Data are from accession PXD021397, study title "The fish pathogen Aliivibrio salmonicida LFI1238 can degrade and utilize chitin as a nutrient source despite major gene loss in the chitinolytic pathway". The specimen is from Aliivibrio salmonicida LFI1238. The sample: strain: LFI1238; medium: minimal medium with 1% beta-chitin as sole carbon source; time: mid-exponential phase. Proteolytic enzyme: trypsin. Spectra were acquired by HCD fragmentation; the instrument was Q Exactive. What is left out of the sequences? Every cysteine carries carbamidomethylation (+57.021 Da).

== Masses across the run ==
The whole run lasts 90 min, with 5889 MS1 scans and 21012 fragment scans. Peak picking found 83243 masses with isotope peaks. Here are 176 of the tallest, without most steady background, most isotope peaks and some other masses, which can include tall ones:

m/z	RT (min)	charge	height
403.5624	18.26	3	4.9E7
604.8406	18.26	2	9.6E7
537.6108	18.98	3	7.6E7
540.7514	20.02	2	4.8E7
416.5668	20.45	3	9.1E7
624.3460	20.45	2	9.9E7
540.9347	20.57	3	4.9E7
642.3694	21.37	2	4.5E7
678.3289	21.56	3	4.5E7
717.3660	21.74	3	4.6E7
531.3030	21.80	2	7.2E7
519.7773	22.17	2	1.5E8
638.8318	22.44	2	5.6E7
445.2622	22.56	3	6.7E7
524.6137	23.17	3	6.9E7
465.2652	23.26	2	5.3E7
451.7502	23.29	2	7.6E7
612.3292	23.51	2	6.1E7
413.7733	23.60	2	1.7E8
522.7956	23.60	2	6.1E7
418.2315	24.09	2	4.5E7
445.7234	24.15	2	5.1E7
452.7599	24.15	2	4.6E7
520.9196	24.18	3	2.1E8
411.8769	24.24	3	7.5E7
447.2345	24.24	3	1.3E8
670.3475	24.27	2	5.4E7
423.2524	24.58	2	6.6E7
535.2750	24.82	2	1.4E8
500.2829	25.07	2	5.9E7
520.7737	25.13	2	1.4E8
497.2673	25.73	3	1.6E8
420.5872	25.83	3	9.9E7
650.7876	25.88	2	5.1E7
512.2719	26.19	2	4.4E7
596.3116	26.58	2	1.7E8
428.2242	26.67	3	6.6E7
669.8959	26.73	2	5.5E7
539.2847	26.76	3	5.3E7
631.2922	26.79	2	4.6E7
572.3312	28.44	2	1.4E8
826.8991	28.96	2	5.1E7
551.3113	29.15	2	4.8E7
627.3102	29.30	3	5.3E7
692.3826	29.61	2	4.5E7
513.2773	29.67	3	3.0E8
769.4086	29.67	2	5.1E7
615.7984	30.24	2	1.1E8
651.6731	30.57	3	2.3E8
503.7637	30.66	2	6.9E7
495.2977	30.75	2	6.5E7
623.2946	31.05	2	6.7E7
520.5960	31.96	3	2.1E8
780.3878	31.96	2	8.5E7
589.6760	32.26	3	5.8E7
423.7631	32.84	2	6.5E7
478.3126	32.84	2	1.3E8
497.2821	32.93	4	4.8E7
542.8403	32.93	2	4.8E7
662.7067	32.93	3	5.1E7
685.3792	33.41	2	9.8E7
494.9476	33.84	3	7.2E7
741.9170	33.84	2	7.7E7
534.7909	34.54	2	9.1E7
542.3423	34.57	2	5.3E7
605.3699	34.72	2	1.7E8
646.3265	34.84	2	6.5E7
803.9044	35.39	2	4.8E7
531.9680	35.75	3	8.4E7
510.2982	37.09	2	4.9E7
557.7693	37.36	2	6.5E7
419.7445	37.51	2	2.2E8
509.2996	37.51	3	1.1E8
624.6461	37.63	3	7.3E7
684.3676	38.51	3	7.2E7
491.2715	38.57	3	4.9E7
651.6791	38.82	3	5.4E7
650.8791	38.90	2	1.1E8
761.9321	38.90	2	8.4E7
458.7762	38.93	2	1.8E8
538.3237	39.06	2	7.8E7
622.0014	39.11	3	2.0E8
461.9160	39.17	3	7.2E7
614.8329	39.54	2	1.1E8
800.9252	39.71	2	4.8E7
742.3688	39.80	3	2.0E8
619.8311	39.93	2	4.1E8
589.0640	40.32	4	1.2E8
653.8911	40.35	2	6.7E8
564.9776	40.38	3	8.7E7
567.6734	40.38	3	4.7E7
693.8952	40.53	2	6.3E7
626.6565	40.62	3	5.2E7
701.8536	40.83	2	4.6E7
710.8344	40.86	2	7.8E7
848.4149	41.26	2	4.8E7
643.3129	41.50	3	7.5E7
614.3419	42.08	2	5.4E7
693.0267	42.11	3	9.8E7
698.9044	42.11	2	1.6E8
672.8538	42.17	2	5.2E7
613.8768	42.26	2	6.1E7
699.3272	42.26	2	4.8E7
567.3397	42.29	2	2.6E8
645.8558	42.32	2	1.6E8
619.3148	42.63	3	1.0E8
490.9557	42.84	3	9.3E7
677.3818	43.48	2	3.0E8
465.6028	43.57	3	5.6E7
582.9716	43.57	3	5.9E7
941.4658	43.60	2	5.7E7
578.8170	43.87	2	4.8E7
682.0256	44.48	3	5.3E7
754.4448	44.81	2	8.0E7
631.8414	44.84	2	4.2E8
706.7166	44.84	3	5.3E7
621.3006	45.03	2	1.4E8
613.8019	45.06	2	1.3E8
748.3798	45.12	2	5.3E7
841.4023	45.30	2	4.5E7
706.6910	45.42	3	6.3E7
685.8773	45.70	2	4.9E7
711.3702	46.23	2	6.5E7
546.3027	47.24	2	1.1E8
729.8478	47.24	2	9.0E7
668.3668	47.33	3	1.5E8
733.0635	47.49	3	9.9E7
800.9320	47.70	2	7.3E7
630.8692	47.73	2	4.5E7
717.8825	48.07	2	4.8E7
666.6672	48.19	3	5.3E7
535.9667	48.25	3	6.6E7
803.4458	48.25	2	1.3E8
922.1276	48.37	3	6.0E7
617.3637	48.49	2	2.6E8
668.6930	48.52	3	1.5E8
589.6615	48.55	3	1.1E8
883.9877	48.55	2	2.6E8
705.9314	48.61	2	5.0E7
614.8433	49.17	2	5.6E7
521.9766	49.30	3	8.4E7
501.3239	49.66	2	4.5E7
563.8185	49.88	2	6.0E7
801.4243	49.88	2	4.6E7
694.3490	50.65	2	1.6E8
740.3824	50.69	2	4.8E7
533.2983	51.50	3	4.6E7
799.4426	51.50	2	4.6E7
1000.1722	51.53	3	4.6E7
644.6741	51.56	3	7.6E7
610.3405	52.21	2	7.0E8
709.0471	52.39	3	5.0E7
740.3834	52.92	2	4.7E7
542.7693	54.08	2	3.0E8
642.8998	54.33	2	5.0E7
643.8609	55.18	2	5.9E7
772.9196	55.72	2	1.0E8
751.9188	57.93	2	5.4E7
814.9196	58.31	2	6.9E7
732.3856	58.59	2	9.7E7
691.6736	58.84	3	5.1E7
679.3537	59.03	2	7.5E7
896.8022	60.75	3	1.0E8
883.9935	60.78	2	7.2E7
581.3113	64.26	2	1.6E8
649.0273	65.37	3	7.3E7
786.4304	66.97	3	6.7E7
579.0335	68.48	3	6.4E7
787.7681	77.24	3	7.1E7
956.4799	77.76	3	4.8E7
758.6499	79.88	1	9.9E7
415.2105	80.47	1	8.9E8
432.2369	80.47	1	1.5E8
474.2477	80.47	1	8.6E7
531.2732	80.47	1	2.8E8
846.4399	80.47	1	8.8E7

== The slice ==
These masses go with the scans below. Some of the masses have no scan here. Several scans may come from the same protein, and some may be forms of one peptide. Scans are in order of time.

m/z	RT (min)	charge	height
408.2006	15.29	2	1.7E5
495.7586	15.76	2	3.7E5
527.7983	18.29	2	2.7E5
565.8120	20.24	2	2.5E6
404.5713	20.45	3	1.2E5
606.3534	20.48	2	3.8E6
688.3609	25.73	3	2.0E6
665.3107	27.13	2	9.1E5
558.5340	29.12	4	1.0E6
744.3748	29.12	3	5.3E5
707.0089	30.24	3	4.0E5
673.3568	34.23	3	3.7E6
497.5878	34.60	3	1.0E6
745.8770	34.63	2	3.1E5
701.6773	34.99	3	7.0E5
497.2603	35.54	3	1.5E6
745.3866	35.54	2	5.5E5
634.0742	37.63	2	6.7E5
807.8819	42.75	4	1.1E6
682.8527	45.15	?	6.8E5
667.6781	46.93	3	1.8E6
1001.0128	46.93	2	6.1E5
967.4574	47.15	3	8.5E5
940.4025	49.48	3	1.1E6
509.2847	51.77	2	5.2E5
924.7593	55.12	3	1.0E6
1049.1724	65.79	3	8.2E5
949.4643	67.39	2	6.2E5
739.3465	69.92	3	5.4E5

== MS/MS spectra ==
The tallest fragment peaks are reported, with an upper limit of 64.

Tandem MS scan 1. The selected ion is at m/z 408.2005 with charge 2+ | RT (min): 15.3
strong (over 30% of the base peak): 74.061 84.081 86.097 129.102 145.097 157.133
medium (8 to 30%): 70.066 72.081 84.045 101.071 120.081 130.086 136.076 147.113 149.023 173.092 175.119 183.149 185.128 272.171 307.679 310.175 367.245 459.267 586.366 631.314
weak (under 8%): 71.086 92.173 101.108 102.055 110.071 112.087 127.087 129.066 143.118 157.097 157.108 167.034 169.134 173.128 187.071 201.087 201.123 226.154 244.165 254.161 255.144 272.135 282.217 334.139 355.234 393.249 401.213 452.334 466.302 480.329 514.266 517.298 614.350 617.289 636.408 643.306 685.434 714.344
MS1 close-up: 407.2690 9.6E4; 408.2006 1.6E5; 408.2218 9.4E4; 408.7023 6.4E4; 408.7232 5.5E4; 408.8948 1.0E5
Fragment matches: y1 +K = 147.113 | y2 +Y = 310.175 | y4 +GF = 514.266 | y5 +E = 643.306 | y6 +A = 714.344 | b2 +TA = 173.092 | y1-H2O = 129.102 | y1-NH3 = 130.086 | a1 = 74.061 | a2 = 145.097 | EGF internal = 334.139 | Imm-E-H2O = 84.045 | Imm-K-NH3 = 84.081 | Imm-K = 101.108 | Imm-E = 102.055 | Imm-F = 120.081 | Imm-Y = 136.076
Peptide candidates:
1. TAEGFYK, almost certain, 99%
Probably co-isolated: RPLLQTDEPR, 3+, precursor 408.90. Ions: y1 = 175.119 | b2 = 254.161 | y2 = 272.171 | b3 = 367.245 | y3 = 401.213 | b4 = 480.329 | y5 = 617.289

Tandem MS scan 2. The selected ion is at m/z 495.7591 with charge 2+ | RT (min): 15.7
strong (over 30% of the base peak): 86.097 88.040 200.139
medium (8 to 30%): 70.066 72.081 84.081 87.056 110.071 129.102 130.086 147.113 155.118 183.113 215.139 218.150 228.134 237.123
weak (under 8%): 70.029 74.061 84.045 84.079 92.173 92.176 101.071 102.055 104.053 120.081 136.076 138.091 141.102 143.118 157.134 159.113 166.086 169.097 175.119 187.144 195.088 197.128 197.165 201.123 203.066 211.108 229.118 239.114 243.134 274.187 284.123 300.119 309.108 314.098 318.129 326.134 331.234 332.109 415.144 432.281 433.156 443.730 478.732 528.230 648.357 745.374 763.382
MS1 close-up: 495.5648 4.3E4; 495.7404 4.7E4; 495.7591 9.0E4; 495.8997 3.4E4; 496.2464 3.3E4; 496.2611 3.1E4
Fragment matches: y1 +K = 147.113 | y2 +A = 218.150 | y3 +I = 331.234 | y4 +T = 432.281 | y6 +SE = 648.357 | y7 +D = 763.382 | b2 +NL = 228.134 | y1-H2O = 129.102 | y1-NH3 = 130.086 | y2-NH3 = 201.123 | y7-H2O = 745.374 | b2-NH3 = 211.108 | b3-NH3 = 326.134 | a1 = 87.056 | a2 = 200.139 | TI-CO internal = 187.144 | TI-H2O internal = 197.128 | DS internal = 203.066 | TI internal = 215.139 | LD internal = 229.118 | SET-H2O internal = 300.119 | DSE-H2O internal = 314.098 | SET internal = 318.129 | DSE internal = 332.109 | DSET internal = 433.156 | Imm-T = 74.061 | Imm-E-H2O = 84.045 | Imm-K-NH3 = 84.081 | Imm-L/I = 86.097 | Imm-D = 88.040 | Imm-E = 102.055
Peptide candidates:
1. NLDSETIAK, almost certain, 99%

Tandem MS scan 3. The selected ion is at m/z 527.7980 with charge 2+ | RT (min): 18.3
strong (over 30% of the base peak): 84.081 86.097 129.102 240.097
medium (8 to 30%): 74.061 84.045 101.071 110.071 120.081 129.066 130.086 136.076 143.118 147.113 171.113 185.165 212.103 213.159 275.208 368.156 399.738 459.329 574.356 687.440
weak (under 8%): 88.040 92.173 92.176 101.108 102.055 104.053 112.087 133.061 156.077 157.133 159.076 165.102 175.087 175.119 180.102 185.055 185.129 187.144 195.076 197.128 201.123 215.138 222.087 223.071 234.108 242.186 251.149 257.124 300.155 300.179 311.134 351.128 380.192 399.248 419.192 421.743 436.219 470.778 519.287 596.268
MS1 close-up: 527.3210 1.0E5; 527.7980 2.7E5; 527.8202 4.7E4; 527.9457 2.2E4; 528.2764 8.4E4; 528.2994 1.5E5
Fragment matches: y1 +K = 147.113 | y2 +K = 275.208 | y4 +AL = 459.329 | y5 +D = 574.356 | y6 +I = 687.440 | b2 +[-17.0265]-QQ = 240.097 | b3 +Q = 368.156 | b5 +ID = 596.268 | y1-H2O = 129.102 | y1-NH3 = 130.086 | y7-H2O²⁺ = 399.248 | y7-NH3²⁺ = 399.738 | b2-H2O = 222.087 | b2-NH3 = 223.071 | b3-NH3 = 351.128 | a1 = 84.045 | a2 = 212.103 | parent-NH3²⁺ = 519.287 | AL-CO internal = 157.133 | AL internal = 185.129 | LK internal = 242.186 | QQ internal = 257.124 | IDA internal = 300.155 | Imm-K-NH3 = 84.081 | Imm-L/I = 86.097 | Imm-D = 88.040 | Imm-Q = 101.071 | Imm-K = 101.108
Peptide candidates:
1. [-17.0265]-QQQIDALKK, almost certain, 99%

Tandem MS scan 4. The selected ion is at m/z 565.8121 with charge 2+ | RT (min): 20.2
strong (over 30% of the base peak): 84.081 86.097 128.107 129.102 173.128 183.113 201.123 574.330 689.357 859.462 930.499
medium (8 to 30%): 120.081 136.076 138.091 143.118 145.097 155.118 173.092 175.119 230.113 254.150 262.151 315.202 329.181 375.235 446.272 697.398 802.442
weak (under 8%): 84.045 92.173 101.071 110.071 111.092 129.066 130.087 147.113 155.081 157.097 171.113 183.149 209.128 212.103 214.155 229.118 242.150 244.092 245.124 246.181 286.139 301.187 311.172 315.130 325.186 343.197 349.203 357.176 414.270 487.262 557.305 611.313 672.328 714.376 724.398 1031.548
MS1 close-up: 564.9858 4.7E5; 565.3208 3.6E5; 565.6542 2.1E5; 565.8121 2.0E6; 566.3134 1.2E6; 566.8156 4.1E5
Fragment matches: y1 +R = 175.119 | y2 +S = 262.151 | y3 +I = 375.235 | y4 +A = 446.272 | y5 +Q = 574.330 | y6 +D = 689.357 | y7 +I = 802.442 | y8 +G = 859.462 | y9 +A = 930.499 | y10 +T = 1031.548 | b2 +VT = 201.123 | b4 +AG = 329.181 | y2-NH3 = 245.124 | y6-NH3 = 672.328 | b2-H2O = 183.113 | b3-H2O = 254.150 | b4-H2O = 311.172 | a2 = 173.128 | a4 = 301.187 | AG internal = 129.066 | GI-CO internal = 143.118 | TA-CO internal = 145.097 | TA-H2O internal = 155.081 | GI internal = 171.113 | TA internal = 173.092 | TAG-H2O internal = 212.103 | ID internal = 229.118 | TAG internal = 230.113 | AGI internal = 242.150 | DQ internal = 244.092 | GID internal = 286.139 | DQA internal = 315.130 | TAGI internal = 343.197 | IDQ internal = 357.176 | Imm-Q-NH3 = 84.045 | Imm-L/I = 86.097 | Imm-Q = 101.071
Peptide candidates:
1. VTAGIDQAISR, almost certain, 99%

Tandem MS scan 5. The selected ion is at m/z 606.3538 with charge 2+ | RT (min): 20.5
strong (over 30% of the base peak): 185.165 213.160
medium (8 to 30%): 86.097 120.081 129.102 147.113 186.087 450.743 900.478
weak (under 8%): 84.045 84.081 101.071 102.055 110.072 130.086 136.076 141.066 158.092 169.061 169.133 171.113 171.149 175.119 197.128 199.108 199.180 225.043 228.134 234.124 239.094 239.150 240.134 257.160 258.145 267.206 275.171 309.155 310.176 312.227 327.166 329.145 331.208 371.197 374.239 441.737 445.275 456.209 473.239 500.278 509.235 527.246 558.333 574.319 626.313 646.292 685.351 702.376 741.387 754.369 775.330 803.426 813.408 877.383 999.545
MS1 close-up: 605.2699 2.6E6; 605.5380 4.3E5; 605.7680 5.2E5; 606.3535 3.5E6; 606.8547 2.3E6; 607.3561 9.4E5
Fragment matches: y1 +K = 147.113 | y2 +Q = 275.171 | y3 +V = 374.239 | y4 +A = 445.275 | y5 +E = 574.319 | y6 +Q = 702.376 | y7 +T = 803.426 | y8 +P = 900.478 | y8²⁺ = 450.743 | y9 +V = 999.545 | y9²⁺ = 500.278 | b2 +VL = 213.160 | b3 +V = 312.227 | y1-H2O = 129.102 | y1-NH3 = 130.086 | y2-H2O = 257.160 | y2-NH3 = 258.145 | y6-NH3 = 685.351 | y8-H2O²⁺ = 441.737 | a2 = 185.165 | VP-CO internal = 169.133 | AV internal = 171.113 | VP internal = 197.128 | PT internal = 199.108 | VQ internal = 228.134 | PTQ-H2O internal = 309.155 | PTQ internal = 327.166 | QEA internal = 329.145 | PTQE internal = 456.209 | PTQEA internal = 527.246 | PTQEAV internal = 626.313 | Imm-E-H2O = 84.045 | Imm-K-NH3 = 84.081 | Imm-L/I = 86.097 | Imm-Q = 101.071 | Imm-E = 102.055
Peptide candidates:
1. VLVPTQEAVQK, almost certain, 99%

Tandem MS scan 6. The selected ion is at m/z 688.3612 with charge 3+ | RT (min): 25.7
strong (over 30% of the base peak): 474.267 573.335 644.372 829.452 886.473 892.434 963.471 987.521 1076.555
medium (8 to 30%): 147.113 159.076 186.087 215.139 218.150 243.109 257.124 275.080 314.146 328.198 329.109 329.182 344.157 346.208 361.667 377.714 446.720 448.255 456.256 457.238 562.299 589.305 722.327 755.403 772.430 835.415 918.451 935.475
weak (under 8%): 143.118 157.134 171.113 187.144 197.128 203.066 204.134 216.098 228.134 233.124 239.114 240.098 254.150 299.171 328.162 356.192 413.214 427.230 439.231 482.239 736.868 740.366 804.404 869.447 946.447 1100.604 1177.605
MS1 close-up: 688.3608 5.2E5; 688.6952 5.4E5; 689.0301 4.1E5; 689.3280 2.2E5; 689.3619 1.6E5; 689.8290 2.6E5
Fragment matches: y1 +K = 147.113 | y2 +A = 218.150 | y3 +Q = 346.208 | y4 +Q = 474.267 | y5 +V = 573.335 | y6 +A = 644.372 | y7 +Q = 772.430 | y8 +G = 829.452 | y9 +G = 886.473 | y10 +T = 987.521 | y11 +L = 1100.604 | b4 = 448.255 | b5 +N = 562.299 | b6 +C = 722.327 | b6²⁺ = 361.667 | b7 +L = 835.415 | b8 +G = 892.434 | b8²⁺ = 446.720 | b9 +A = 963.471 | b9²⁺ = 482.239 | b10 +L = 1076.555 | b11 +T = 1177.605 | b11²⁺ = 589.305 | y3-H2O = 328.198 | y3-NH3 = 329.182 | y4-H2O = 456.256 | y4-NH3 = 457.238 | y7-NH3 = 755.403 | y9-NH3 = 869.447 | b9-NH3 = 946.447 | b15-H2O²⁺ = 736.868 | a9 = 935.475 | LG-CO internal = 143.118 | TG internal = 159.076 | LG internal = 171.113 | GQ internal = 186.087 | LT-CO internal = 187.144 | LT-H2O internal = 197.128 | LT internal = 215.139 | TGG internal = 216.098 | VQ internal = 228.134 | GGQ internal = 243.109 | QQ internal = 257.124 | NC internal = 275.080 | QAV internal = 299.171 | GGQA internal = 314.146 | QQA internal = 328.162 | TGGQ internal = 344.157 | VQQ internal = 356.192 | QAVQ internal = 427.230
Peptide candidates:
1. KGYVNCLGALTGGQAVQQAK, almost certain, 99%

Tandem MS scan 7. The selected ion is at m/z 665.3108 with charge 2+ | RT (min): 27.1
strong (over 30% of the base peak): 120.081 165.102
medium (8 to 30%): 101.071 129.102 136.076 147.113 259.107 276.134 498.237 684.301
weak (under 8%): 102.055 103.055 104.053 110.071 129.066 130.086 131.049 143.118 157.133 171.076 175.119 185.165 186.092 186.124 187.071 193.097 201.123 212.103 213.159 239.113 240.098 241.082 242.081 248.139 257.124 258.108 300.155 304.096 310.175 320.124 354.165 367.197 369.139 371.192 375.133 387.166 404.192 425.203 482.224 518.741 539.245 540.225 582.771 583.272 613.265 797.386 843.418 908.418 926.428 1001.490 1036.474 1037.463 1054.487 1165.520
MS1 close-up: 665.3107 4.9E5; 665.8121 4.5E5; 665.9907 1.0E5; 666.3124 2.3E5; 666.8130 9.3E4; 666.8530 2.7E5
Fragment matches: y1 +K = 147.113 | y2 +Y = 310.175 | y3 +G = 367.197 | y4 +M = 498.237 | y5 +D = 613.265 | y6 +A = 684.301 | y7 +L = 797.386 | y8 +E = 926.428 | y9 +Q = 1054.487 | b2 +FQ = 276.134 | b3 +Q = 404.192 | y1-H2O = 129.102 | y1-NH3 = 130.086 | y8-H2O = 908.418 | y9-H2O = 1036.474 | y9-NH3 = 1037.463 | y9-H2O²⁺ = 518.741 | y10-H2O²⁺ = 582.771 | b2-NH3 = 259.107 | b3-NH3 = 387.166 | a2 = 248.139 | AD internal = 187.071 | QE-H2O internal = 240.098 | QQ internal = 257.124 | QE internal = 258.108 | LAD internal = 300.155 | DMG internal = 304.096 | QEL internal = 371.192 | ADMG internal = 375.133 | Imm-Q = 101.071 | Imm-E = 102.055 | Imm-M = 104.053 | Imm-F = 120.081 | Imm-Y = 136.076 | y10-H2O²⁺ M+1 = 583.272
Peptide candidates:
1. FQQELADMGYK, almost certain, 99%

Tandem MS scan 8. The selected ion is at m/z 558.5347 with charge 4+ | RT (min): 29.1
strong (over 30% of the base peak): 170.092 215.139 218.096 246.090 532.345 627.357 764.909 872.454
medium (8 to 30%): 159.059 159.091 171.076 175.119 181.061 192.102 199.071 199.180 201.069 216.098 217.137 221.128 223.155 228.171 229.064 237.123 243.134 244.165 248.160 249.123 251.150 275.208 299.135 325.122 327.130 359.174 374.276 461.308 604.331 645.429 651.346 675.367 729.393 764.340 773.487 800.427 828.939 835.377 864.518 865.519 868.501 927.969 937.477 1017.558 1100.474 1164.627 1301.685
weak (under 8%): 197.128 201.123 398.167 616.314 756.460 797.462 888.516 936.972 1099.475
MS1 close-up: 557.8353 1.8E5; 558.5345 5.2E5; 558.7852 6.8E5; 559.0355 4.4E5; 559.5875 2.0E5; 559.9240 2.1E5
Fragment matches: y2 +KK = 275.208 | y3 +V = 374.276 | y4 +S = 461.308 | y5 +A = 532.345 | y6 +L = 645.429 | y7 +Q = 773.487 | y8 +D = 888.516 | y9 +E = 1017.558 | y10 +F = 1164.627 | y11 +H = 1301.685 | y11²⁺ = 651.346 | y13²⁺ +GV = 729.393 | y14²⁺ +A = 764.909 | y15²⁺ +A = 800.427 | y16²⁺ +G = 828.939 | y17²⁺ +S = 872.454 | y18²⁺ +E = 936.972 | b2 +NM = 246.090 | b3 +I = 359.174 | y7-NH3 = 756.460 | y18-H2O²⁺ = 927.969 | b2-NH3 = 229.064 | a2 = 218.096 | IE-CO internal = 215.139 | SGA internal = 216.098 | VK internal = 228.171 | IE internal = 243.134 | y18²⁺ M+1 = 937.477
Peptide candidates:
1. NMIESGAAGVHFEDQLASVKK, almost certain, 99%

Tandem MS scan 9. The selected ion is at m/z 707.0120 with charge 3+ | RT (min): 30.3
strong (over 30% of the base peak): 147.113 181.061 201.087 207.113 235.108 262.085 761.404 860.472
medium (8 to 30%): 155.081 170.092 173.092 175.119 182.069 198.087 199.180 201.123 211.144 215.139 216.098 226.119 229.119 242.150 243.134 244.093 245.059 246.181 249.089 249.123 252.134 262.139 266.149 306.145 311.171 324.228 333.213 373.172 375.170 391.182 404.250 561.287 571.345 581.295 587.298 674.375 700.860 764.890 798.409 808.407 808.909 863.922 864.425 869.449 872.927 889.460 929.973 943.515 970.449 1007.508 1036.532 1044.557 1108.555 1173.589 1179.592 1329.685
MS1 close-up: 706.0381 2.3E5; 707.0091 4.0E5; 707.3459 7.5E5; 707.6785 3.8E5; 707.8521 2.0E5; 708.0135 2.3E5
Fragment matches: y1 +K = 147.113 | y2 +V = 246.181 | y3 +S = 333.213 | y4 +A = 404.250 | y8 = 889.460 | y9 +F = 1036.532 | y10 +H = 1173.589 | y10²⁺ = 587.298 | y12 +GV = 1329.685 | y13²⁺ +A = 700.860 | y15²⁺ +GA = 764.890 | y16²⁺ +S = 808.407 | y17²⁺ +E = 872.927 | b2 +NM[+15.9949] = 262.085 | b3 +I = 375.170 | y17-H2O²⁺ = 863.922 | b2-CH4SO = 198.087 | b2-NH3 = 245.059 | b3-CH4SO = 311.171 | SGA internal = 216.098 | y16²⁺ M+1 = 808.909 | y17-H2O²⁺ M+1 = 864.425
Peptide candidates:
1. NM[+15.9949]IESGAAGVHFEDQLASVK, almost certain, 99%
Probably co-isolated: AYATM[+15.9949]VSLGIEDK, 2+, precursor 707.35. Ions: b2 = 235.108 | y2 = 262.139 | b3 = 306.145 | y3 = 391.182 | y5 = 561.287 | y6 = 674.375 | y7 = 761.404 | y8 = 860.472 | y9 = 1007.508 | y10 = 1108.555 | y11 = 1179.592

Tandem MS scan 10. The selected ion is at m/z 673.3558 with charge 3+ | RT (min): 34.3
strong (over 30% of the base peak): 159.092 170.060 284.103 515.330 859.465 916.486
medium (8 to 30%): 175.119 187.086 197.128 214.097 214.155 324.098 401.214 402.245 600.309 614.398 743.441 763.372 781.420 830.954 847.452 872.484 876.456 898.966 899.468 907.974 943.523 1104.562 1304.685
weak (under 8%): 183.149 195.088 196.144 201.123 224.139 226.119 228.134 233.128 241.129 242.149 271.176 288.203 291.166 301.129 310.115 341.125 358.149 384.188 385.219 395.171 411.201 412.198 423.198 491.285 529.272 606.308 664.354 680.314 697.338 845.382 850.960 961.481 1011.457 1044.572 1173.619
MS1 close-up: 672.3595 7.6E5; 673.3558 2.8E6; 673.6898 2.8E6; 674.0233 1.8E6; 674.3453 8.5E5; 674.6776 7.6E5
Fragment matches: y1 +R = 175.119 | y2 +L = 288.203 | y3 +N = 402.245 | y4 +I = 515.330 | y5 +V = 614.398 | y6 +E = 743.441 | y7 +E = 872.484 | y8 +A = 943.523 | y9 +T = 1044.572 | y11 +PY = 1304.685 | y13²⁺ +TR = 781.420 | y14²⁺ +V = 830.954 | y15²⁺ +G = 859.465 | y16²⁺ +N = 916.486 | b2 +WN = 301.129 | b3 +G = 358.149 | y2-NH3 = 271.176 | y3-NH3 = 385.219 | y16-NH3²⁺ = 907.974 | b2-NH3 = 284.103 | b3-NH3 = 341.125 | b6-NH3 = 697.338 | VT internal = 201.123 | IN internal = 228.134 | Imm-W = 159.092
Peptide candidates:
1. WNGVTRPYTAEEVINLR, almost certain, 99%

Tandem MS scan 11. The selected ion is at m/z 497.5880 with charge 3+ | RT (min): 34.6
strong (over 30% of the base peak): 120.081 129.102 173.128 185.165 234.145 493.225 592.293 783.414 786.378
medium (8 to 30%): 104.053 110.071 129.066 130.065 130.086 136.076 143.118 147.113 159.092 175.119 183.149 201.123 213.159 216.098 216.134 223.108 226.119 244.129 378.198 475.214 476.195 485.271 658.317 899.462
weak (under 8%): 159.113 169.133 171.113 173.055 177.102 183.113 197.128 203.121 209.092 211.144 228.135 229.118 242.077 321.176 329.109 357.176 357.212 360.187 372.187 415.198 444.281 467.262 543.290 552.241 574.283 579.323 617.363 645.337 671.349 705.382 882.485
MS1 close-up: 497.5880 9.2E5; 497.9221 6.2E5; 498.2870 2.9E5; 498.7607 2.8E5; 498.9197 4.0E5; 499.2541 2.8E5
Fragment matches: y1 +K = 147.113 | y2 +S = 234.145 | y3 +S = 321.176 | y4 +G = 378.198 | y5 +N[+0.9840] = 493.225 | y6 +V = 592.293 | y7 +L = 705.382 | b2 +GA = 129.066 | b4 +DK = 372.187 | b5 +L = 485.271 | b6 +W = 671.349 | b7 +D = 786.378 | b8 +L = 899.462 | y1-H2O = 129.102 | y1-NH3 = 130.086 | y2-H2O = 216.134 | y4-H2O = 360.187 | y5-H2O = 475.214 | y5-NH3 = 476.195 | y6-H2O = 574.283 | b5-H2O = 467.262 | a3 = 216.098 | N[+0.9840]G internal = 173.055 | LV-CO internal = 185.165 | DL-CO internal = 201.123 | LV internal = 213.159 | DL internal = 229.118 | DK internal = 244.129 | DKL internal = 357.212 | LWD internal = 415.198 | DKLW internal = 543.290 | Imm-W = 159.092
Peptide candidates:
1. GADKLWDLVN[+0.9840]GSSK, almost certain, 99%

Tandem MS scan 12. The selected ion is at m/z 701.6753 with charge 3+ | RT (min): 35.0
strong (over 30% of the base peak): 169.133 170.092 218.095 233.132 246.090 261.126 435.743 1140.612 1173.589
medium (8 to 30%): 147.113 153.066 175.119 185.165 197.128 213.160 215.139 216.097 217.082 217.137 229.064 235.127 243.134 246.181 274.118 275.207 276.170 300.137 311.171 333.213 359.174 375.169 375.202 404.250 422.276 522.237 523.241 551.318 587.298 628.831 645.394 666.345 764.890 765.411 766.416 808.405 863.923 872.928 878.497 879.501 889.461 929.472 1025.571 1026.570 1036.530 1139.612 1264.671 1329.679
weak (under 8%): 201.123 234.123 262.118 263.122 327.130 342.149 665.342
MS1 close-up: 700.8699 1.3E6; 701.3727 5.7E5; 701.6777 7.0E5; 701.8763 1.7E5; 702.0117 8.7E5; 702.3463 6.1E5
Against scan 9, this peptide measures about 16.01 Da lighter. Recurring here: that scan's y8, y9, y10, y10²⁺, y12, y15²⁺, y16²⁺ and y17²⁺.
Fragment matches: y1 +K = 147.113 | y2 +V = 246.181 | y3 +S = 333.213 | y4 +A = 404.250 | y6 +QL = 645.394 | y8 +ED = 889.461 | y9 +F = 1036.530 | y10 +H = 1173.589 | y10²⁺ = 587.298 | y12 +GV = 1329.679 | y12²⁺ = 665.342 | y15²⁺ +GAA = 764.890 | y16²⁺ +S = 808.405 | y17²⁺ +E = 872.928 | y18²⁺ +I = 929.472 | b2 +NM = 246.090 | b3 +I = 359.174 | y17-H2O²⁺ = 863.923 | b2-NH3 = 229.064 | b3-NH3 = 342.149 | a2 = 218.095 | SGA internal = 216.097
Peptide candidates:
1. NMIESGAAGVHFEDQLASVK, almost certain, 99%
Probably co-isolated: M[+15.9949]INFLVDEFKK, 2+, precursor 700.37. Ions: b2 = 261.126 | y2 = 275.207 | b3 = 375.169 | y3 = 422.276 | b4 = 522.237 | y4 = 551.318 | y5 = 666.345 | y6 = 765.411 | y7 = 878.497 | y8 = 1025.571 | y9 = 1139.612

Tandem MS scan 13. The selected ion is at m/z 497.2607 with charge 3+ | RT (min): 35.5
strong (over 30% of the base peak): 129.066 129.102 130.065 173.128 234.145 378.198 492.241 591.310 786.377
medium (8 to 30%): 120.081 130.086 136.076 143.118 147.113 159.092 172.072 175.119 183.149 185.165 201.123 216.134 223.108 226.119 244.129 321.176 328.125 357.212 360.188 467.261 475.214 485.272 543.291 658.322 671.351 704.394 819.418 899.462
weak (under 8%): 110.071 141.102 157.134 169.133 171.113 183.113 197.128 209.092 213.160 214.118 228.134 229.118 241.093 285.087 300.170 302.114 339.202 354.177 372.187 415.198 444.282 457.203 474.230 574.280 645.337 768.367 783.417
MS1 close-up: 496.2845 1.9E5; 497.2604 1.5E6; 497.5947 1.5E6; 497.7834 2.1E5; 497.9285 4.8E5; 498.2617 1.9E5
Relative to scan 11, this peptide measures about 0.98 Da lighter. Recurring here: scan 11's b5, b6, b7, b8, y1, y2, y3 and y4. Shifted by that mass: scan 11's y5 to 492.241, y6 to 591.310, y7 to 704.394.
Fragment matches: y1 +K = 147.113 | y2 +S = 234.145 | y3 +S = 321.176 | y4 +G = 378.198 | y5 +N = 492.241 | y6 +V = 591.310 | y7 +L = 704.394 | y8 +D = 819.418 | b2 +GA = 129.066 | b4 +DK = 372.187 | b5 +L = 485.272 | b6 +W = 671.351 | b7 +D = 786.377 | b8 +L = 899.462 | y1-H2O = 129.102 | y1-NH3 = 130.086 | y2-H2O = 216.134 | y4-H2O = 360.188 | y5-H2O = 474.230 | y5-NH3 = 475.214 | y6-NH3 = 574.280 | b4-H2O = 354.177 | b5-H2O = 467.261 | b7-H2O = 768.367 | NG internal = 172.072 | LV-CO internal = 185.165 | DL-CO internal = 201.123 | LV internal = 213.160 | VN internal = 214.118 | DL internal = 229.118 | DK internal = 244.129 | LW internal = 300.170 | WD internal = 302.114 | DKL internal = 357.212 | LWD internal = 415.198 | DKLW internal = 543.291 | Imm-W = 159.092
Peptide candidates:
1. GADKLWDLVNGSSK, almost certain, 99%

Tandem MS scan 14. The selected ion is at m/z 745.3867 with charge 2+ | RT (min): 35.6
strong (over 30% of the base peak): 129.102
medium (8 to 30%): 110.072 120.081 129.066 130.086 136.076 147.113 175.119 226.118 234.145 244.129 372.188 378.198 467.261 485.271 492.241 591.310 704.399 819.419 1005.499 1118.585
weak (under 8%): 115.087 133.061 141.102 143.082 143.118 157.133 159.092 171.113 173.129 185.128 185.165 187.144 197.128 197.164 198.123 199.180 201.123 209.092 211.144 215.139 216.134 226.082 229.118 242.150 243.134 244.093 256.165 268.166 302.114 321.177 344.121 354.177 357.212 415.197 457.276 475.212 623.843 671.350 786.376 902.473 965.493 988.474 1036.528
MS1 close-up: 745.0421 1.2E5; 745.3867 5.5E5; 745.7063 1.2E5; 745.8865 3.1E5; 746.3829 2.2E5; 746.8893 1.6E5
The same neutral mass as scan 13, in a different charge state and at about the same time. The peaks in common include scan 13's y1, y2, y3, y4, y5, y6, y7 and y8.
Fragment matches: y1 +K = 147.113 | y2 +S = 234.145 | y3 +S = 321.177 | y4 +G = 378.198 | y5 +N = 492.241 | y6 +V = 591.310 | y7 +L = 704.399 | y8 +D = 819.419 | y9 +W = 1005.499 | y10 +L = 1118.585 | y11²⁺ +K = 623.843 | b2 +GA = 129.066 | b3 +D = 244.093 | b4 +K = 372.188 | b5 +L = 485.271 | b6 +W = 671.350 | b7 +D = 786.376 | y1-H2O = 129.102 | y1-NH3 = 130.086 | y2-H2O = 216.134 | y5-NH3 = 475.212 | y9-NH3 = 988.474 | b3-H2O = 226.082 | b4-H2O = 354.177 | b5-H2O = 467.261 | a5 = 457.276 | DL-CO internal = 201.123 | DL internal = 229.118 | DK internal = 244.129 | WD internal = 302.114 | DKL internal = 357.212 | LWD internal = 415.197 | Imm-W = 159.092
Peptide candidates:
1. GADKLWDLVNGSSK, almost certain, 99%

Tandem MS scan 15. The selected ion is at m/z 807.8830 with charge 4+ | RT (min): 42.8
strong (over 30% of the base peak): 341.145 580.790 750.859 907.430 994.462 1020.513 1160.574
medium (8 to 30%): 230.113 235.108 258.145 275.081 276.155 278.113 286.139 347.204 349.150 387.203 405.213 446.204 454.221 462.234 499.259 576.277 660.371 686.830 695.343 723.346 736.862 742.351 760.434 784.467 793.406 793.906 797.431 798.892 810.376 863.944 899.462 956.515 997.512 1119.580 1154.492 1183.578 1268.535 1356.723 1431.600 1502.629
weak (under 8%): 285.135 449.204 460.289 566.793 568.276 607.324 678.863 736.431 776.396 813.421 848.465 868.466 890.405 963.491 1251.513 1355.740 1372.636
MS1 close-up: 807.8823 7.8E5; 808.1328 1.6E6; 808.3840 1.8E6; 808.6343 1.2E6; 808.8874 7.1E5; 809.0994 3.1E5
Fragment matches: y2 +EK = 276.155 | y3 +W = 462.234 | y4 +N = 576.277 | y5 +F = 723.346 | y6 +S = 810.376 | y7 +P = 907.430 | y7²⁺ = 454.221 | y8 +S = 994.462 | y9 +C = 1154.492 | y10 +N = 1268.535 | y11 +Y = 1431.600 | y12 +A = 1502.629 | b3 +KFA = 347.204 | b6 +EAI = 660.371 | b7 +H = 797.431 | b8 +A = 868.466 | b9 +E = 997.512 | b9²⁺ = 499.259 | b10 +Y = 1160.574 | b10²⁺ = 580.790 | b12²⁺ +PD = 686.830 | b13²⁺ +Q = 750.859 | b15²⁺ +LL = 863.944 | b16²⁺ +A = 899.462 | y2-H2O = 258.145 | y7-NH3 = 890.405 | y10-NH3 = 1251.513 | b4-NH3²⁺ = 230.113 | b13-NH3²⁺ = 742.351 | b14-NH3²⁺ = 798.892 | AY internal = 235.108 | NC internal = 275.081 | YN internal = 278.113 | PDQ internal = 341.145 | AYN internal = 349.150 | PSFN internal = 446.204
Peptide candidates:
1. KFAEAIHAEYPDQLLAYNCSPSFNWEK, almost certain, 99%

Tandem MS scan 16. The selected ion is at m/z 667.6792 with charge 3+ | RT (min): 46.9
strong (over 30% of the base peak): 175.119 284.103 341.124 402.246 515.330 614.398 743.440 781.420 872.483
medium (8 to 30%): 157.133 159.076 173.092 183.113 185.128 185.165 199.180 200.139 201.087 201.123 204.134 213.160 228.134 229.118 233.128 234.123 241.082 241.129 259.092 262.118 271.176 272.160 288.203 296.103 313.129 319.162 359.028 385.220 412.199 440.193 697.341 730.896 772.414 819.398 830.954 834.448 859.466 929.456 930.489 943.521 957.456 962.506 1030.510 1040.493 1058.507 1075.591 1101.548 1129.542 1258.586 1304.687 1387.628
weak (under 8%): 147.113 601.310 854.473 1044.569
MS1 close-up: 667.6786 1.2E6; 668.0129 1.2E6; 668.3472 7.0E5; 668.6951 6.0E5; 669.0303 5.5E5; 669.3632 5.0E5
Relative to scan 10, the neutral mass is about 17.03 Da lighter. Recurring here: scan 10's y6, y7, y8, y9, y11, y13²⁺, y14²⁺ and y15²⁺. Shifted by that mass: scan 10's b2 to 284.103, b3 to 341.124.
Fragment matches: y1 +R = 175.119 | y2 +L = 288.203 | y3 +N = 402.246 | y4 +I = 515.330 | y5 +V = 614.398 | y6 +E = 743.440 | y7 +E = 872.483 | y8 +A = 943.521 | y9 +T = 1044.569 | y11 +PY = 1304.687 | y12²⁺ +R = 730.896 | y13²⁺ +T = 781.420 | y14²⁺ +V = 830.954 | y15²⁺ +G = 859.466 | b2 +WN[-17.0265] = 284.103 | b3 +G = 341.124 | b4 +V = 440.193 | b6 +TR = 697.341 | b8 +PY = 957.456 | b9 +T = 1058.507 | b10 +A = 1129.542 | b11 +E = 1258.586 | b12 +E = 1387.628 | y2-NH3 = 271.176 | y3-NH3 = 385.220 | y7-H2O = 854.473 | y13-H2O²⁺ = 772.414 | b9-H2O = 1040.493 | a3 = 313.129 | a4 = 412.199 | a9 = 1030.510 | a10 = 1101.548 | TA internal = 173.092 | VT-H2O internal = 183.113 | VI-CO internal = 185.165 | IN-CO internal = 200.139 | AE internal = 201.087 | VT internal = 201.123 | VI internal = 213.160 | IN internal = 228.134 | EV internal = 229.118 | EE-H2O internal = 241.082 | EE internal = 259.092
Peptide candidates:
1. WN[-17.0265]GVTRPYTAEEVINLR, more likely than not, 70%
2. none of these, less likely, 30%

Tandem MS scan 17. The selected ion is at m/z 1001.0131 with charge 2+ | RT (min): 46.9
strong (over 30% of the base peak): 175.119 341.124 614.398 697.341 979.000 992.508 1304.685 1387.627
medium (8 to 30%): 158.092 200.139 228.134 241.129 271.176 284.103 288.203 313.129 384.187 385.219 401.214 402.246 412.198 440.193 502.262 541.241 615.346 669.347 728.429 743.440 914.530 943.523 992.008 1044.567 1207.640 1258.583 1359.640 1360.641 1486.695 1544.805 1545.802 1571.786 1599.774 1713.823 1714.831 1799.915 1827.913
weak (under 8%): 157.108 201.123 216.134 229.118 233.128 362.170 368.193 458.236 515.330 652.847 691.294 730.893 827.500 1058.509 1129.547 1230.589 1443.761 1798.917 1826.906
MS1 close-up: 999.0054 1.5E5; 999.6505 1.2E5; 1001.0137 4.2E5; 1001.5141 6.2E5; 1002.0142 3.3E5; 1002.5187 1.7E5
Against scan 10, this peptide measures about 17.03 Da lighter. The peaks in common include that scan's y2, y3, y4, y5, y6, y8, y9 and y11. Moved by the same mass: that scan's b2 to 284.103, b3 to 341.124.
Fragment matches: y1 +R = 175.119 | y2 +L = 288.203 | y3 +N = 402.246 | y4 +I = 515.330 | y5 +V = 614.398 | y6 +E = 743.440 | y8 +AE = 943.523 | y9 +T = 1044.567 | y10 +Y = 1207.640 | y11 +P = 1304.685 | y11²⁺ = 652.847 | y12²⁺ +R = 730.893 | b2 +WN[-17.0265] = 284.103 | b3 +G = 341.124 | b4 +V = 440.193 | b5 +T = 541.241 | b6 +R = 697.341 | b9 +PYT = 1058.509 | b10 +A = 1129.547 | b11 +E = 1258.583 | b12 +E = 1387.627 | b13 +V = 1486.695 | b14 +I = 1599.774 | b15 +N = 1713.823 | b16 +L = 1826.906 | y1-H2O = 157.108 | y1-NH3 = 158.092 | y2-NH3 = 271.176 | y3-NH3 = 385.219 | y12-NH3 = 1443.761 | y13-NH3 = 1544.805 | a3 = 313.129 | a4 = 412.198 | a6 = 669.347 | a11 = 1230.589 | a12 = 1359.640 | a14 = 1571.786 | a16 = 1798.917 | parent-H2O²⁺ = 992.008 | parent-NH3²⁺ = 992.508 | IN-CO internal = 200.139 | VT internal = 201.123 | IN internal = 228.134 | EV internal = 229.118 | PYT internal = 362.170 | PYTAEE internal = 691.294 | a12 M+1 = 1360.641 | y13-NH3 M+1 = 1545.802 | b15 M+1 = 1714.831 | a16 M+1 = 1799.915 | b16 M+1 = 1827.913
Peptide candidates:
1. WN[-17.0265]GVTRPYTAEEVINLR, more likely than not, 65%
2. none of these, less likely, 35%

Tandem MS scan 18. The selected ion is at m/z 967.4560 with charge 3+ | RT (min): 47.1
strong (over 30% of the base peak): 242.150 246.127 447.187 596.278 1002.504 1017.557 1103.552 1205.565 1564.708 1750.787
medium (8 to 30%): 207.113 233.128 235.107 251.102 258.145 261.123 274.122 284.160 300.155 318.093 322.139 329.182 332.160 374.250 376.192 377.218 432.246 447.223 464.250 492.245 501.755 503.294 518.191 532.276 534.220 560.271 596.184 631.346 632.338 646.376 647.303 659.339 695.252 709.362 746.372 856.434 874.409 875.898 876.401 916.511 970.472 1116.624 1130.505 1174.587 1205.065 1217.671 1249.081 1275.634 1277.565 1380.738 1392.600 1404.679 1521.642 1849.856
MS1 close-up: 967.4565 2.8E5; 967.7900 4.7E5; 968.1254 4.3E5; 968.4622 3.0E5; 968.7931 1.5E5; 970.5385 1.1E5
Fragment matches: y3 +ARK = 374.250 | y4 +E = 503.294 | y5 +E = 632.338 | y8 +PCL = 1002.504 | y8²⁺ = 501.755 | y9 +T = 1103.552 | y10 +A = 1174.587 | y11 +T = 1275.634 | y12 +E = 1404.679 | y13 +C = 1564.708 | y14 +W = 1750.787 | y14²⁺ = 875.898 | y15 +V = 1849.856 | y20²⁺ = 1205.065 | b3 +GLA = 242.150 | b5 +YS = 492.245 | a5 = 464.250 | ADL internal = 300.155 | AYS internal = 322.139 | PYA internal = 332.160 | PYAD internal = 447.187 | PYADL internal = 560.271 | PYADLV internal = 659.339 | y14²⁺ M+1 = 876.401 | y20²⁺ M+1 = 1205.565
Peptide candidates:
1. GLAYSPYADLVWCETATPCLEEARK, almost certain, 99%

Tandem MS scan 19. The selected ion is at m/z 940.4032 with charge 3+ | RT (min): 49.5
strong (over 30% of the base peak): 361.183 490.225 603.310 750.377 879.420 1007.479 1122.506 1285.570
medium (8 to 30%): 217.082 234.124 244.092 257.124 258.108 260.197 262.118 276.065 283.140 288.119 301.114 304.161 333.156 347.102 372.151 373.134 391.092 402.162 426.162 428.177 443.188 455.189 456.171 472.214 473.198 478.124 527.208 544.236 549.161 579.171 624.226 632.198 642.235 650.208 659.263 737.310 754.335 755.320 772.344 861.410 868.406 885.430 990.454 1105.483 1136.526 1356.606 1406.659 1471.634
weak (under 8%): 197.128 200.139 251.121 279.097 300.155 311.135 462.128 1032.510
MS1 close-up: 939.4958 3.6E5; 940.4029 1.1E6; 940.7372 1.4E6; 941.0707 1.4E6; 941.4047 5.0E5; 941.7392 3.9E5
Fragment matches: y2 +ER = 304.161 | y3 +G = 361.183 | y4 +E = 490.225 | y5 +I = 603.310 | y6 +F = 750.377 | y7 +E = 879.420 | y8 +Q = 1007.479 | y9 +D = 1122.506 | y10 +Y = 1285.570 | y11 +A = 1356.606 | y12 +D = 1471.634 | b2 +TD = 217.082 | b3 +A = 288.119 | b4 +N = 402.162 | b5 +A = 473.198 | b6 +A = 544.236 | b7 +D = 659.263 | b8 +L = 772.344 | b9 +L = 885.430 | y4-H2O = 472.214 | y7-H2O = 861.410 | y8-NH3 = 990.454 | y9-NH3 = 1105.483 | b5-H2O = 455.189 | b5-NH3 = 456.171 | b6-NH3 = 527.208 | b7-NH3 = 642.235 | b8-H2O = 754.335 | b8-NH3 = 755.320 | b9-NH3 = 868.406 | DQ internal = 244.092 | ANA internal = 257.124 | QE internal = 258.108 | DC internal = 276.065 | YD internal = 279.097 | ADL internal = 300.155 | DAN internal = 301.114 | CDA internal = 347.102 | DANA internal = 372.151 | DQE internal = 373.134 | DCD internal = 391.092 | DCDA internal = 462.128 | SDCD internal = 478.124
Peptide candidates:
1. TDANAADLLTSDCDAYDQEFIEGER, almost certain, 99%

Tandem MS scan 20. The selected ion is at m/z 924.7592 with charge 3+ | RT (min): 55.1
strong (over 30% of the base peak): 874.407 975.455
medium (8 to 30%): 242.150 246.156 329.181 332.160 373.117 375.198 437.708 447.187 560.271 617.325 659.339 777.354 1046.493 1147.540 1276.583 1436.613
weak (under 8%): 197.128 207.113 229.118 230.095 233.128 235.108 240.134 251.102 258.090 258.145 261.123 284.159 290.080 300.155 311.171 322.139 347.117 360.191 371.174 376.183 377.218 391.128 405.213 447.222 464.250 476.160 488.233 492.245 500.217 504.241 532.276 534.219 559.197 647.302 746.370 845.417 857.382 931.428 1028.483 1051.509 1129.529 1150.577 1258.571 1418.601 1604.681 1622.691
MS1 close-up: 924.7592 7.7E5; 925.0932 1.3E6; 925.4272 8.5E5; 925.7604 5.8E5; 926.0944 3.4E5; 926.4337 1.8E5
Against scan 18, the neutral mass is about 128.09 Da lighter. Recurring here: scan 18's b3 and b5. Moved by the same mass, divided by the ion's charge: scan 18's y3 to 246.156 (y2 here), y4 to 375.198 (y3 here), y5 to 504.241 (y4 here), y8 to 874.407 (y7 here), y8²⁺ to 437.708 (y7²⁺ here).
Fragment matches: y2 +AR = 246.156 | y3 +E = 375.198 | y4 +E = 504.241 | y5 +L = 617.325 | y6 +C = 777.354 | y7 +P = 874.407 | y7²⁺ = 437.708 | y8 +T = 975.455 | y8²⁺ = 488.233 | y9 +A = 1046.493 | y10 +T = 1147.540 | y11 +E = 1276.583 | y12 +C = 1436.613 | y13 +W = 1622.691 | b3 +GLA = 242.150 | b4 +Y = 405.213 | b5 +S = 492.245 | b10 = 1051.509 | b11 +V = 1150.577 | y7-NH3 = 857.382 | y9-H2O = 1028.483 | y10-H2O = 1129.529 | y11-H2O = 1258.571 | y12-H2O = 1418.601 | y13-H2O = 1604.681 | a4 = 377.218 | a5 = 464.250 | AY-CO internal = 207.113 | DL internal = 229.118 | PC-CO internal = 230.095 | PY-CO internal = 233.128 | AY internal = 235.108 | YS internal = 251.102 | PC internal = 258.090 | PY internal = 261.123 | CE internal = 290.080 | ADL internal = 300.155 | AYS internal = 322.139 | PYA internal = 332.160 | WC internal = 347.117 | PCL internal = 371.174 | CET-H2O internal = 373.117 | CET internal = 391.128 | PYAD internal = 447.187 | WCE internal = 476.160 | PCLE internal = 500.217 | PYADL internal = 560.271 | PYADLV internal = 659.339
Peptide candidates:
1. GLAYSPYADLVWCETATPCLEEAR, almost certain, 99%

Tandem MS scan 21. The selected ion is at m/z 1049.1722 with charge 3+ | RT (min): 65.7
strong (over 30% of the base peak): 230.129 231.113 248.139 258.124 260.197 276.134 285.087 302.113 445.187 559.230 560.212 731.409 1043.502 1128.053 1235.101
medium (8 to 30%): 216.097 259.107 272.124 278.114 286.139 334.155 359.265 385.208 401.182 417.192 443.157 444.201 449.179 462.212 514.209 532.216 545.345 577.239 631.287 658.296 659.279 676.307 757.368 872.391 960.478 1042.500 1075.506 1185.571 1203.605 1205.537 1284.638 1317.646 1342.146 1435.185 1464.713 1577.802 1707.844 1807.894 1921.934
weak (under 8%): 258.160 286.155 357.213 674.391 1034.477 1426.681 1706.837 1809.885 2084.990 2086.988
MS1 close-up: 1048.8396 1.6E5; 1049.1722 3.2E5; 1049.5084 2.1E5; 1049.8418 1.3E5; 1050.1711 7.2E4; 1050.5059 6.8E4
Fragment matches: no assignments
Peptide candidates: unknown

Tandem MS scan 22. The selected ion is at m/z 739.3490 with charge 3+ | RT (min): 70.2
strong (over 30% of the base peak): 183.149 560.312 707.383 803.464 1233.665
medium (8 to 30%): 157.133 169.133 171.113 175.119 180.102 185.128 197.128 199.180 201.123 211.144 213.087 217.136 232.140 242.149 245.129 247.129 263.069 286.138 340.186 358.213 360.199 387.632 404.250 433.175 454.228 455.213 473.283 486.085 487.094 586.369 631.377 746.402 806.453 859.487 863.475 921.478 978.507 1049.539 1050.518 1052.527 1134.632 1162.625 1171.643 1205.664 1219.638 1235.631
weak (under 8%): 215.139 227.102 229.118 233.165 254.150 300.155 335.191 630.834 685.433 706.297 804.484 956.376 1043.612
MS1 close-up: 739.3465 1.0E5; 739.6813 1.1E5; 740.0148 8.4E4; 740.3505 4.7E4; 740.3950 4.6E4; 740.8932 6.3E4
Fragment matches: no assignments
Peptide candidates: no peptide assigned

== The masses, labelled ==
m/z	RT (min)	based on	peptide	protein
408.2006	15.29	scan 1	TAEGFYK	aceA
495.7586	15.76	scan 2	NLDSETIAK	aceA
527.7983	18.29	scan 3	[-17.0265]-QQQIDALKK	aceA
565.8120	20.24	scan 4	VTAGIDQAISR	aceA
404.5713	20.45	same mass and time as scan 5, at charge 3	VLVPTQEAVQK	aceA
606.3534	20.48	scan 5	VLVPTQEAVQK	aceA
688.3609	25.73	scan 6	KGYVNCLGALTGGQAVQQAK	aceA
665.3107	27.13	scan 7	FQQELADMGYK	aceA
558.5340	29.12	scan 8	NMIESGAAGVHFEDQLASVKK	aceA
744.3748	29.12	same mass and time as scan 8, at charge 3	NMIESGAAGVHFEDQLASVKK	aceA
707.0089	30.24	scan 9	NM[+15.9949]IESGAAGVHFEDQLASVK	aceA
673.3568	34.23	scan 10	WNGVTRPYTAEEVINLR	aceA
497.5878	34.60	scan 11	GADKLWDLVN[+0.9840]GSSK	aceA
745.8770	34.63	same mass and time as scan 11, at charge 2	GADKLWDLVN[+0.9840]GSSK	aceA
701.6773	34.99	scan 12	NMIESGAAGVHFEDQLASVK	aceA
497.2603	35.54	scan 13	GADKLWDLVNGSSK	aceA
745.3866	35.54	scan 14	GADKLWDLVNGSSK	aceA
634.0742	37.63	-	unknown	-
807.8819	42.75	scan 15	KFAEAIHAEYPDQLLAYNCSPSFNWEK	aceA
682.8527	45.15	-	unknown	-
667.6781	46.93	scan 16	WN[-17.0265]GVTRPYTAEEVINLR (uncertain)	aceA, if the peptide is right
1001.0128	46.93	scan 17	WN[-17.0265]GVTRPYTAEEVINLR (uncertain)	aceA, if the peptide is right
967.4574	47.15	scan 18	GLAYSPYADLVWCETATPCLEEARK	aceA
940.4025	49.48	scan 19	TDANAADLLTSDCDAYDQEFIEGER	aceA
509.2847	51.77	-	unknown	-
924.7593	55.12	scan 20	GLAYSPYADLVWCETATPCLEEAR	aceA
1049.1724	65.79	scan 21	unknown	-
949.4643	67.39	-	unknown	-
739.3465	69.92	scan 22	unknown	-

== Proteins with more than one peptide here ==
- Scans 1, 2, 3, 4, 5, 6, 7, 8, 9, 10, 11, 12, 13, 14, 15, 18, 19 and 20: 15 peptides of Isocitrate lyase (aceA, B6EK68). These scans cover residues 10-18, 26-42, 55-88, 178-198, 206-216 and 237-350 of its 442 residues. Scans 16 and 17 may belong here too.